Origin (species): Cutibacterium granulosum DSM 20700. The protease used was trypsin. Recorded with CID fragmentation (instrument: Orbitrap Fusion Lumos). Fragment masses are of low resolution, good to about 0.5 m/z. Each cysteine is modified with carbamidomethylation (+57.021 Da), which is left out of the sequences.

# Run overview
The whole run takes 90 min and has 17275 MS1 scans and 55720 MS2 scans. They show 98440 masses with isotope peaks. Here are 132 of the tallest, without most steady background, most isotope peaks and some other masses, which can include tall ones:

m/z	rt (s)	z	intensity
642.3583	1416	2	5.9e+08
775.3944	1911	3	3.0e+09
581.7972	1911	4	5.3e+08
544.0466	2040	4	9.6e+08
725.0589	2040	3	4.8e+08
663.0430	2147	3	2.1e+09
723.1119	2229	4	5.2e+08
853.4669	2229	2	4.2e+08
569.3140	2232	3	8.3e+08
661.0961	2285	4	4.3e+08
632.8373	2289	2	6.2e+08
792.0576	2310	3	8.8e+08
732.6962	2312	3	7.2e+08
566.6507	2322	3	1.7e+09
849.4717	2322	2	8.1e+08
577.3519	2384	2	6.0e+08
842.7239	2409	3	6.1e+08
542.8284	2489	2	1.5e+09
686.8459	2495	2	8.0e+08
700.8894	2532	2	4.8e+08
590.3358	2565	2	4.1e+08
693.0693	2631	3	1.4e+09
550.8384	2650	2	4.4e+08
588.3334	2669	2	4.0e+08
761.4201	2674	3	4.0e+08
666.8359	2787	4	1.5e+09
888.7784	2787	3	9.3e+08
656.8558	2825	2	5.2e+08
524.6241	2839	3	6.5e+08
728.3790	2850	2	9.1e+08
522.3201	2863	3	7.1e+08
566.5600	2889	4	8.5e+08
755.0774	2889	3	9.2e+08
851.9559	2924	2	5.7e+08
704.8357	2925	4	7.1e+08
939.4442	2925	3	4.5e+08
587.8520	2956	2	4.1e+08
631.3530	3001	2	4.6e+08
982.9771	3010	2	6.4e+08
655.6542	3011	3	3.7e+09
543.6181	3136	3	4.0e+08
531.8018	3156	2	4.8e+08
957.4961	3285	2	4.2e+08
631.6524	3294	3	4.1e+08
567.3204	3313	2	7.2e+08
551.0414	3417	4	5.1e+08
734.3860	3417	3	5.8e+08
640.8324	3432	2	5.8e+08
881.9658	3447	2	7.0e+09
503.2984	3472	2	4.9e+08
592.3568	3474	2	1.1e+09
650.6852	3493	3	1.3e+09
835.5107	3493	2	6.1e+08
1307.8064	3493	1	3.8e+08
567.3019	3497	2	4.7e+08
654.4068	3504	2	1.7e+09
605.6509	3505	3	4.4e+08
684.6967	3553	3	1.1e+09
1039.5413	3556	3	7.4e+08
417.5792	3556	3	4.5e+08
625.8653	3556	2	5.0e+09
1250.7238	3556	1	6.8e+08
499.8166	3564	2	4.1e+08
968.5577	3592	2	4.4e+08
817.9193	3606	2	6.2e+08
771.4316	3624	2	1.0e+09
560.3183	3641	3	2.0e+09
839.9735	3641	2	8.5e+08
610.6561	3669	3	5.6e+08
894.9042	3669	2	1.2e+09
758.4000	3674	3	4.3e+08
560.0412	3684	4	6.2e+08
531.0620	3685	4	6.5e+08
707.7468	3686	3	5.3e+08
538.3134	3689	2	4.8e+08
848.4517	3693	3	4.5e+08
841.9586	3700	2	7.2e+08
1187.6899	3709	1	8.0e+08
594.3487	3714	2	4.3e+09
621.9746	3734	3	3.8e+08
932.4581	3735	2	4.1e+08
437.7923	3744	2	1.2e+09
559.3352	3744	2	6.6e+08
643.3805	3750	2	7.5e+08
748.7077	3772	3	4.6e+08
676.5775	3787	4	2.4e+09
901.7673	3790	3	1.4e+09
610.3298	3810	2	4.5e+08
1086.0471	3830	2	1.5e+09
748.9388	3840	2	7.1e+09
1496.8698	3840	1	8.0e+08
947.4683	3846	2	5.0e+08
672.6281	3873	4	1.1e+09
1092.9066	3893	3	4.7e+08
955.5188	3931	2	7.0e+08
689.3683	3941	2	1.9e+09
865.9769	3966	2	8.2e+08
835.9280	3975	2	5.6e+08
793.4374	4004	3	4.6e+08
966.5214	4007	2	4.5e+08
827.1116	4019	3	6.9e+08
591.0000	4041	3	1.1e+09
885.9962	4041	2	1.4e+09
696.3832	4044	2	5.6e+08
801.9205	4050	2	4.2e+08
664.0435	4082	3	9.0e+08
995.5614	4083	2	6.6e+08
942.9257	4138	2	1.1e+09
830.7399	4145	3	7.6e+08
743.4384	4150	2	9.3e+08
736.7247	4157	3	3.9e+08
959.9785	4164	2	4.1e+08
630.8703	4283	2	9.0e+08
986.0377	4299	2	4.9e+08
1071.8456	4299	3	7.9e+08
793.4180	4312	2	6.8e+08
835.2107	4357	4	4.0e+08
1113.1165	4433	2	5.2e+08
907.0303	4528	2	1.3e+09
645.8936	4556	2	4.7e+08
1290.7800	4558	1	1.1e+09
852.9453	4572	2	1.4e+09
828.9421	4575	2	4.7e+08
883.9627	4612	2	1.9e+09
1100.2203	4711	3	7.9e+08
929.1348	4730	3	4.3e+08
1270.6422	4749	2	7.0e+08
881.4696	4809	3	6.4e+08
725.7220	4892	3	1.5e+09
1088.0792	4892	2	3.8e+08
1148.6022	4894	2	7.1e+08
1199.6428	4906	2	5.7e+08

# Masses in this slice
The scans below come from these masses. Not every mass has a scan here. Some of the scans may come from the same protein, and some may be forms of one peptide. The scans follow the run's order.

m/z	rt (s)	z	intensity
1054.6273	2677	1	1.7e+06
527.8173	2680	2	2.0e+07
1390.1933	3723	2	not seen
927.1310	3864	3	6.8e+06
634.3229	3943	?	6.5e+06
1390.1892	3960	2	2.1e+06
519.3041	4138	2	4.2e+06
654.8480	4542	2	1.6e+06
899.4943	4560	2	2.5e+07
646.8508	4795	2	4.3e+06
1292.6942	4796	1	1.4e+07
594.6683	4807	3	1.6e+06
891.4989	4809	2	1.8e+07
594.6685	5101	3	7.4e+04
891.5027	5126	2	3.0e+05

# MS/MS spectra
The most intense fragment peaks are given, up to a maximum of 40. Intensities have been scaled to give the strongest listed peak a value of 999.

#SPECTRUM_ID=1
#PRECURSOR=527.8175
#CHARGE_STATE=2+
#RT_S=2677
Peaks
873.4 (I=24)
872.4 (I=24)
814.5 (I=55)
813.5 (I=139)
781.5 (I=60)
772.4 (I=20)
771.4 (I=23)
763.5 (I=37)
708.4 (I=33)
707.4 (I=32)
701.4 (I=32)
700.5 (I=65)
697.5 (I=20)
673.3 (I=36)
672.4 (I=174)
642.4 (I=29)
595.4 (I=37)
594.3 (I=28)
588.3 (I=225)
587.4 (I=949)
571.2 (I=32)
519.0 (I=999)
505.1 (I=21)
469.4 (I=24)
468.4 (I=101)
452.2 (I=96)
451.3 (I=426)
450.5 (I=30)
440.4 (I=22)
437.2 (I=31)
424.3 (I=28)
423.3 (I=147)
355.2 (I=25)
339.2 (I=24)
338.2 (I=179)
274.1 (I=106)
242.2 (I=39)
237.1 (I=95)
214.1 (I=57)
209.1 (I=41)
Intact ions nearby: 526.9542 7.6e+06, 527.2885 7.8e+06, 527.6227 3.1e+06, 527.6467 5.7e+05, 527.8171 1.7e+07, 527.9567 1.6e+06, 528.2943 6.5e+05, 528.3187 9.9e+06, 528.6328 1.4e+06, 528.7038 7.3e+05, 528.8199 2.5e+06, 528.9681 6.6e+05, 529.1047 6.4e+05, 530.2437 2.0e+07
Peptide call: QILLPTDVR [99%]
Annotated peaks:
* 214.1 = a2
* 242.2 = b2
* 274.1 = y2
* 338.2 = b3-NH3
* 355.2 = b3
* 440.4 = a4
* 450.5 = b4-H2O
* 451.3 = b4-NH3
* 452.2 = b4-NH3 M+1
* 468.4 = b4
* 469.4 = b4 M+1
* 519.0 = prec-H2O²⁺
* 587.4 = y5
* 588.3 = y5 M+1
* 700.5 = y6
* 701.4 = y6 M+1
* 763.5 = b7-H2O
* 781.5 = b7
* 813.5 = y7
* 814.5 = y7 M+1

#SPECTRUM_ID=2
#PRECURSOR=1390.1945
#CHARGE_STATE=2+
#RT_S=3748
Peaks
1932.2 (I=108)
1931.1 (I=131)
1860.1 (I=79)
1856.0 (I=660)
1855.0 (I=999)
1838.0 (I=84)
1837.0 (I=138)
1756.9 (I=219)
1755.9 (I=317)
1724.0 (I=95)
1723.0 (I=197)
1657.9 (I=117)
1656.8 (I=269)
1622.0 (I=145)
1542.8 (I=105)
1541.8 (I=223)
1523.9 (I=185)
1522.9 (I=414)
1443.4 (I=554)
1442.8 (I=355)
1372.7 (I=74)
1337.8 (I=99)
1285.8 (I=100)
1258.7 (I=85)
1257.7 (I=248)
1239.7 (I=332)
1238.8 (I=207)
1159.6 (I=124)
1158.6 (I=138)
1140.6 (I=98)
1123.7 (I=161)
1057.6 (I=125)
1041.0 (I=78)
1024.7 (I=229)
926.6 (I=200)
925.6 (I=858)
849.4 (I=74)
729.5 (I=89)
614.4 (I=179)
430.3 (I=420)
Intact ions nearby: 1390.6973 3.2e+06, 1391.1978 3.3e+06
Peptide call: VASDVDFDAHTVGQVDVVPVDAIPADK [99%]
Annotated peaks:
* 430.3 = y4
* 614.4 = y6
* 729.5 = y7
* 849.4 = b8
* 925.6 = y9
* 926.6 = y9 M+1
* 1024.7 = y10
* 1057.6 = b10
* 1123.7 = y11
* 1140.6 = b11-H2O
* 1158.6 = b11
* 1159.6 = b11 M+1
* 1238.8 = y12
* 1239.7 = b12-H2O
* 1257.7 = b12
* 1258.7 = b12 M+1
* 1337.8 = y13
* 1442.8 = b14
* 1522.9 = y15
* 1541.8 = b15
* 1542.8 = b15 M+1
* 1622.0 = y16
* 1656.8 = b16
* 1657.9 = b16 M+1
* 1723.0 = y17
* 1724.0 = y17 M+1
* 1755.9 = b17
* 1756.9 = b17 M+1
* 1837.0 = b18-H2O
* 1855.0 = b18
* 1856.0 = b18 M+1
* 1860.1 = y18
* 1931.1 = y19
* 1932.2 = y19 M+1

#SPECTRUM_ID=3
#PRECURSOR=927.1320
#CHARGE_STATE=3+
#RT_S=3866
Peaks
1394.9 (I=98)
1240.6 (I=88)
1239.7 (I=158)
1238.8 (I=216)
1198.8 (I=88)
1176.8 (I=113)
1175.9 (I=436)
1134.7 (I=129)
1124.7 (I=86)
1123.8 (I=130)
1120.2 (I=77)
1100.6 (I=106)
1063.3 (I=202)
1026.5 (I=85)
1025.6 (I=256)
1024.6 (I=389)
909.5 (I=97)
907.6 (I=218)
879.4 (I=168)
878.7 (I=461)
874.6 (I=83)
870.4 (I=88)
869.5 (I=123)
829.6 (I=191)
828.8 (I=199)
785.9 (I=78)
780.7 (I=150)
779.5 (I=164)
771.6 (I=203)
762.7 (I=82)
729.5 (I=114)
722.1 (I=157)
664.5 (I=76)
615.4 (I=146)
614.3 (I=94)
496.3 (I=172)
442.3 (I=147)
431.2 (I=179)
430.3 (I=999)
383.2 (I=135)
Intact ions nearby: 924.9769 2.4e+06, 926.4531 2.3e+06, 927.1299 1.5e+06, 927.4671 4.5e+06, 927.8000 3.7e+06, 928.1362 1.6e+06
The same neutral mass as scan 2, in a different charge state, but 2 min later. Shared peaks include that scan's y4, y6, y7, y10, y11 and y12.
Peptide call: VASDVDFDAHTVGQVDVVPVDAIPADK [90%]
Annotated peaks:
* 430.3 = y4
* 431.2 = y4 M+1
* 614.3 = y6
* 722.1 = b14²⁺
* 729.5 = y7
* 771.6 = b15²⁺
* 828.8 = y8 or b16²⁺
* 869.5 = b17-H2O²⁺
* 878.7 = b17²⁺
* 907.6 = y9-H2O
* 1024.6 = y10
* 1025.6 = y10 M+1
* 1123.8 = y11
* 1124.7 = y11 M+1
* 1175.9 = b23²⁺
* 1238.8 = y12
* 1239.7 = y12 M+1

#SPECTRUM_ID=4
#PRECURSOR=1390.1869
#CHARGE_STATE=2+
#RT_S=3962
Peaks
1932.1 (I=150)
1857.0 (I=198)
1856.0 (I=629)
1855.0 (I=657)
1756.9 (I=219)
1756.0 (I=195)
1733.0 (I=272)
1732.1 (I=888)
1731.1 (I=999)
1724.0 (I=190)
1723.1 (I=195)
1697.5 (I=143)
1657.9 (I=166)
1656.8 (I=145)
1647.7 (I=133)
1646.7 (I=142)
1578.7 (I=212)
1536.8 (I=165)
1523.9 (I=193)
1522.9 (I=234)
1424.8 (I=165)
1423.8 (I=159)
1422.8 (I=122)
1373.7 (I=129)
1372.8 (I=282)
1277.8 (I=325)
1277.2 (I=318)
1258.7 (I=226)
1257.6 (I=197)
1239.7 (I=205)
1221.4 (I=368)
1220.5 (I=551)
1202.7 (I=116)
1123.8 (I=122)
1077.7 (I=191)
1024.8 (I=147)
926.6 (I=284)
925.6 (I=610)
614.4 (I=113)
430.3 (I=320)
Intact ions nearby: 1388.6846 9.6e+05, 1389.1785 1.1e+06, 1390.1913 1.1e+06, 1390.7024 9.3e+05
Same neutral mass as scan 3, in a different charge state, but 2 min later. Shared peaks include scan 3's y4, y6, y10 and y11.
Peptide call: VASDVDFDAHTVGQVDVVPVDAIPADK [90%]
Annotated peaks:
* 430.3 = y4
* 614.4 = y6
* 925.6 = y9
* 926.6 = y9 M+1
* 1024.8 = y10
* 1123.8 = y11
* 1239.7 = b12-H2O
* 1257.6 = b12
* 1424.8 = b14-H2O
* 1522.9 = y15
* 1523.9 = y15 M+1
* 1656.8 = b16
* 1657.9 = b16 M+1
* 1723.1 = y17
* 1724.0 = y17 M+1
* 1756.0 = b17
* 1756.9 = b17 M+1
* 1855.0 = b18
* 1856.0 = b18 M+1

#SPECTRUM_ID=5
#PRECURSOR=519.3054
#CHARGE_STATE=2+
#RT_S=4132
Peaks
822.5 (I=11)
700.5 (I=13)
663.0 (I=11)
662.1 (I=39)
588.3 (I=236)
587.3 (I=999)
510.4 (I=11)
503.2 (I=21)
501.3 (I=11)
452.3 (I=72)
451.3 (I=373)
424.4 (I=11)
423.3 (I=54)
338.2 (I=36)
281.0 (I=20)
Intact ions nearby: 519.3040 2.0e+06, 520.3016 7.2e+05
Compared with scan 1, the neutral mass is about 17.02 Da lighter. The peaks in common include that scan's y5. Moved by the same mass: that scan's b3 to 338.2, b4 to 451.3.
Peptide call: (-17.03)-QILLPTDVR [90%]
Annotated peaks:
* 338.2 = b3
* 423.3 = a4
* 451.3 = b4
* 452.3 = b4 M+1
* 587.3 = y5
* 588.3 = y5 M+1

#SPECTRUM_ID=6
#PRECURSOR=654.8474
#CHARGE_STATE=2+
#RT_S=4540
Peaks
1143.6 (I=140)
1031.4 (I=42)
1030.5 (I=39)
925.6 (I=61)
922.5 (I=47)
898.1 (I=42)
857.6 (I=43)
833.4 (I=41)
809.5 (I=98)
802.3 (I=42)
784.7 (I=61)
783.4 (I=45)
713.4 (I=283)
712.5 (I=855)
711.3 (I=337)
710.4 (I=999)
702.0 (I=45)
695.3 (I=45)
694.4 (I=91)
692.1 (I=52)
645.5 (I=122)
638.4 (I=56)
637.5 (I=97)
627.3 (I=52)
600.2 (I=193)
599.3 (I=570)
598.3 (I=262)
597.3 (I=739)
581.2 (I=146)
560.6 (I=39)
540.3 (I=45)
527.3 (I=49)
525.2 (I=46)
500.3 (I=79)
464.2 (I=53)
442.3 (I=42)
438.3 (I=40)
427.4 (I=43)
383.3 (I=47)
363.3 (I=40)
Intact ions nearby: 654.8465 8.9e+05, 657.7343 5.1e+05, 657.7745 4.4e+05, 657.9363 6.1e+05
Peptide call: VADTLVIGGGM(+15.99)LF [99%]
Annotated peaks:
* 500.3 = b5
* 540.3 = y5
* 581.2 = b6-H2O
* 597.3 = y6
* 598.3 = y6 M+1
* 599.3 = b6
* 600.2 = b6 M+1
* 694.4 = b7-H2O
* 695.3 = b7-H2O M+1
* 710.4 = y7
* 711.3 = y7 M+1
* 712.5 = b7
* 713.4 = b7 M+1
* 809.5 = y8
* 922.5 = y9
* 1030.5 = b11
* 1143.6 = b12

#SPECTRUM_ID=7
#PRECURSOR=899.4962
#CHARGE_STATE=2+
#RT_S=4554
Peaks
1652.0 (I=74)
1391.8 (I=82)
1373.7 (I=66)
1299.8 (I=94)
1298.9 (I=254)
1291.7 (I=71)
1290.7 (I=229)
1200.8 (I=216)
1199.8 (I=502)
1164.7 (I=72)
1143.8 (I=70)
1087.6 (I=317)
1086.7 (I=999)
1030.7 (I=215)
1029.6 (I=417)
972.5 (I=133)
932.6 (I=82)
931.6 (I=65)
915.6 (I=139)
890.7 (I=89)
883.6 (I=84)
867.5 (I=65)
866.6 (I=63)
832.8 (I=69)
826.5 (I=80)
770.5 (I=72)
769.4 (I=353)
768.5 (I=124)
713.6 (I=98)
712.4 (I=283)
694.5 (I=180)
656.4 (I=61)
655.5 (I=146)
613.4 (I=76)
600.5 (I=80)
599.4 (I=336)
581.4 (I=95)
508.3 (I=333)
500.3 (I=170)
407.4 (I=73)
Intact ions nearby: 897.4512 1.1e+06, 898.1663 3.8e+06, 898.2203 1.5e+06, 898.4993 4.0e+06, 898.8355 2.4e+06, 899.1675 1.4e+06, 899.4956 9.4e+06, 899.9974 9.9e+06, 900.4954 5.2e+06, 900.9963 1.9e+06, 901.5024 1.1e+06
Compared with scan 6, the neutral mass is about 489.30 Da heavier. Shared peaks include that scan's b5, b6, b7 and b12. Moved by the same mass: that scan's y5 to 1029.6 (y9 here), y6 to 1086.7 (y10 here), y7 to 1199.8 (y11 here), y8 to 1298.9 (y12 here).
Peptide call: VADTLVIGGGM(+15.99)LFTFLK [99%]
Annotated peaks:
* 407.4 = y3
* 500.3 = b5
* 508.3 = y4
* 581.4 = b6-H2O
* 599.4 = b6
* 655.5 = y5
* 656.4 = y5 M+1
* 694.5 = b7-H2O
* 712.4 = b7
* 713.6 = b7 M+1
* 768.5 = y6
* 769.4 = b8
* 770.5 = b8 M+1
* 826.5 = b9
* 866.6 = b10-NH3
* 883.6 = b10
* 890.7 = prec-H2O²⁺
* 915.6 = y7
* 972.5 = y8
* 1029.6 = y9
* 1086.7 = y10
* 1087.6 = y10 M+1
* 1143.8 = b12
* 1199.8 = y11
* 1200.8 = y11 M+1
* 1290.7 = b13
* 1291.7 = b13 M+1
* 1298.9 = y12
* 1299.8 = y12 M+1
* 1373.7 = b14-H2O
* 1391.8 = b14
* 1652.0 = b16

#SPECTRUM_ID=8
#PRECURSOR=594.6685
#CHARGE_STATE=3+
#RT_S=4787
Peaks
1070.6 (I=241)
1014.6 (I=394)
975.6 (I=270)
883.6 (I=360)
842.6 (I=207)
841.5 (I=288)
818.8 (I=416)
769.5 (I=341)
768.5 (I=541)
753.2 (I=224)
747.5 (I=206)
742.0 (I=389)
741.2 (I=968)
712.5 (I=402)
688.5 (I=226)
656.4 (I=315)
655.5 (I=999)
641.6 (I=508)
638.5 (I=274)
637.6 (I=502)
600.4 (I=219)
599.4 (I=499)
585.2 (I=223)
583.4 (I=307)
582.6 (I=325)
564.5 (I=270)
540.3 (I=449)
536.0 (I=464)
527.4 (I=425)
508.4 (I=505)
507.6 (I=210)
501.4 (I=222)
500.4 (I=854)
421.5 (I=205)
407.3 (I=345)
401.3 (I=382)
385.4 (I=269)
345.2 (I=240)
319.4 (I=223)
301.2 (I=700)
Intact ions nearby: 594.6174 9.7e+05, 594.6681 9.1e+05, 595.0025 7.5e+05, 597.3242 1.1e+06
Compared with scan 7, the neutral mass is about 15.99 Da lighter. Shared peaks include that scan's b5, b6, b7, b10, y3, y4, y5 and y6. Shifted by that mass: scan 7's y10 to 1070.6.
Peptide call: VADTLVIGGGMLFTFLK [99%]
Annotated peaks:
* 385.4 = b8²⁺
* 407.3 = y3
* 500.4 = b5
* 501.4 = b5 M+1
* 507.6 = y9²⁺ or b11²⁺
* 508.4 = y4
* 536.0 = y10²⁺
* 564.5 = b12²⁺
* 599.4 = b6
* 600.4 = b6 M+1
* 655.5 = y5
* 656.4 = y5 M+1
* 688.5 = b14²⁺
* 712.5 = b7
* 753.2 = b15-H2O²⁺
* 768.5 = y6
* 818.8 = b16²⁺
* 883.6 = b10
* 1014.6 = b11
* 1070.6 = y10

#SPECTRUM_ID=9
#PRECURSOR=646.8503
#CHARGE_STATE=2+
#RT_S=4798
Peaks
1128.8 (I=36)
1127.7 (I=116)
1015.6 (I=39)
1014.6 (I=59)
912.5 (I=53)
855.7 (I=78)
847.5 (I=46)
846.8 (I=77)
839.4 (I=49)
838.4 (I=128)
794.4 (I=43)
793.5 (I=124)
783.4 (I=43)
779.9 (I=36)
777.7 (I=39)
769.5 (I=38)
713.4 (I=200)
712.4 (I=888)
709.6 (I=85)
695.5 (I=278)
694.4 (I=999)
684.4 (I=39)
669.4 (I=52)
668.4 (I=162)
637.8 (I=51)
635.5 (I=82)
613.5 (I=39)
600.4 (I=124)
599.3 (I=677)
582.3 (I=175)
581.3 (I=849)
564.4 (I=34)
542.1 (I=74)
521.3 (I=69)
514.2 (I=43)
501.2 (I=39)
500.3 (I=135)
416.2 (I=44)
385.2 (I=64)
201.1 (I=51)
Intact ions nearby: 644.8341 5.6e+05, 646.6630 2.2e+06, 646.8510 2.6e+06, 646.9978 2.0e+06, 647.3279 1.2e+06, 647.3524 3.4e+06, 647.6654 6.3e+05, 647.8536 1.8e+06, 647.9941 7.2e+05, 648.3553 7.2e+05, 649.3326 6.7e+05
Compared with scan 6, this peptide measures about 15.99 Da lighter. The peaks in common include that scan's b5, b6 and b7. Shifted by that mass: that scan's b11 to 1014.6, b12 to 1127.7, y6 to 581.3, y7 to 694.4, y8 to 793.5.
Peptide call: VADTLVIGGGMLF [99%]
Annotated peaks:
* 500.3 = b5
* 501.2 = b5 M+1
* 581.3 = y6
* 582.3 = y6 M+1
* 599.3 = b6
* 600.4 = b6 M+1
* 684.4 = a7
* 694.4 = y7
* 695.5 = y7 M+1
* 712.4 = b7
* 713.4 = b7 M+1
* 769.5 = b8
* 793.5 = y8
* 794.4 = y8 M+1
* 1014.6 = b11
* 1015.6 = b11 M+1
* 1127.7 = b12
* 1128.8 = b12 M+1

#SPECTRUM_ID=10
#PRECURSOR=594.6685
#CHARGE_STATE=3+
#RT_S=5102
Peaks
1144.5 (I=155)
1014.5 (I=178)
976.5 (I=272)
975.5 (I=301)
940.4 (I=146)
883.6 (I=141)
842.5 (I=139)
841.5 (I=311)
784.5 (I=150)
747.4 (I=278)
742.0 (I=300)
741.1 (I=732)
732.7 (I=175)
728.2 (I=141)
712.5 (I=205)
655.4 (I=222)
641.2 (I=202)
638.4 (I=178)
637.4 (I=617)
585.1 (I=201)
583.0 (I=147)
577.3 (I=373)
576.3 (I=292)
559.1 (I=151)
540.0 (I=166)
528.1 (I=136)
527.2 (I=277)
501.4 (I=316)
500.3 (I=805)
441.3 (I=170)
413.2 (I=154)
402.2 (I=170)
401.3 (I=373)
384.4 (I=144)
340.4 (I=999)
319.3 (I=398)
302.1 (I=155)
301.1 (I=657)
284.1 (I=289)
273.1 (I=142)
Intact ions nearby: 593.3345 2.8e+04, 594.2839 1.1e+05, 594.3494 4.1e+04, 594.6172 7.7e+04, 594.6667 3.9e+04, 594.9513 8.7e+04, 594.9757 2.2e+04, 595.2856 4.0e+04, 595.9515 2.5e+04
Same precursor as scan 8, but 5 min later. Shared peaks include scan 8's b5, b7, b10, b11 and y5.
Peptide call: VADTLVIGGGMLFTFLK [90%]
Annotated peaks:
* 500.3 = b5
* 501.4 = b5 M+1
* 655.4 = y5
* 712.5 = b7
* 883.6 = b10
* 1014.5 = b11

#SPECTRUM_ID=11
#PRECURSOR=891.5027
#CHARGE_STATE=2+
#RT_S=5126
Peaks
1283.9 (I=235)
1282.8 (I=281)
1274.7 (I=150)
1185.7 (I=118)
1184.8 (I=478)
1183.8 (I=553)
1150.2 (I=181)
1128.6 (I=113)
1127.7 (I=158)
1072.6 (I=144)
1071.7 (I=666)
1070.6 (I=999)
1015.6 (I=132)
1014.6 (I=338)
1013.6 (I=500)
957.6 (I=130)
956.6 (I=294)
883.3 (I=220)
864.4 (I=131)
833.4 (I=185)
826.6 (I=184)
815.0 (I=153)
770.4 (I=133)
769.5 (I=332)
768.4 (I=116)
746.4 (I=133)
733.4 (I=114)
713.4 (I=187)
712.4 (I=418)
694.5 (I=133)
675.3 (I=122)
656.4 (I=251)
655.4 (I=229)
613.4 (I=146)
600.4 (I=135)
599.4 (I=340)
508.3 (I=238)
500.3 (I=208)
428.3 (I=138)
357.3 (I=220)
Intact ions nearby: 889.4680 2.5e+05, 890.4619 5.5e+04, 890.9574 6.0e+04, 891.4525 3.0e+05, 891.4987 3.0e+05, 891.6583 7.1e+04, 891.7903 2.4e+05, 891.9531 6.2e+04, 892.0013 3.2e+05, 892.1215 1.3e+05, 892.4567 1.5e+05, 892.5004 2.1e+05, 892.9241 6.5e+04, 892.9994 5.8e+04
Same neutral mass as scan 8, in a different charge state, but 6 min later. The peaks in common include scan 8's b5, b6, b7, y4, y5, y6 and y10.
Peptide call: VADTLVIGGGMLFTFLK [99%]
Annotated peaks:
* 500.3 = b5
* 508.3 = y4
* 599.4 = b6
* 600.4 = b6 M+1
* 655.4 = y5
* 694.5 = b7-H2O
* 712.4 = b7
* 713.4 = b7 M+1
* 768.4 = y6
* 769.5 = b8
* 770.4 = b8 M+1
* 826.6 = b9
* 956.6 = y8
* 957.6 = y8 M+1
* 1013.6 = y9
* 1070.6 = y10
* 1071.7 = y10 M+1
* 1127.7 = b12
* 1128.6 = b12 M+1
* 1183.8 = y11
* 1184.8 = y11 M+1
* 1274.7 = b13
* 1282.8 = y12
* 1283.9 = y12 M+1

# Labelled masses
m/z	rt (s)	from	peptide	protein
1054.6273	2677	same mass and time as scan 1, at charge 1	QILLPTDVR	pgk
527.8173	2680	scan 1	QILLPTDVR	pgk
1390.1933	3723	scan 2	VASDVDFDAHTVGQVDVVPVDAIPADK	pgk
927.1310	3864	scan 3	VASDVDFDAHTVGQVDVVPVDAIPADK	pgk
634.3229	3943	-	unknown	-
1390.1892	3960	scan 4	VASDVDFDAHTVGQVDVVPVDAIPADK	pgk
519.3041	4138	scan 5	(-17.03)-QILLPTDVR	pgk
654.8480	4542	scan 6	VADTLVIGGGM(+15.99)LF	pgk
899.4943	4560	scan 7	VADTLVIGGGM(+15.99)LFTFLK	pgk
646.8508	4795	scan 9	VADTLVIGGGMLF	pgk
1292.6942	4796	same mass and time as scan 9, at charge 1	VADTLVIGGGMLF	pgk
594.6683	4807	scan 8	VADTLVIGGGMLFTFLK	pgk
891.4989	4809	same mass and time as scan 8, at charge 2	VADTLVIGGGMLFTFLK	pgk
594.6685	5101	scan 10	VADTLVIGGGMLFTFLK	pgk
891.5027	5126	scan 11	VADTLVIGGGMLFTFLK	pgk

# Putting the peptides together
- Scans 1, 2, 3, 4, 5, 6, 7, 8, 9, 10 and 11: 4 peptides of Phosphoglycerate kinase (pgk, A0A9X5LUR8). These scans cover residues 214-230 and 262-297 of its 402 residues.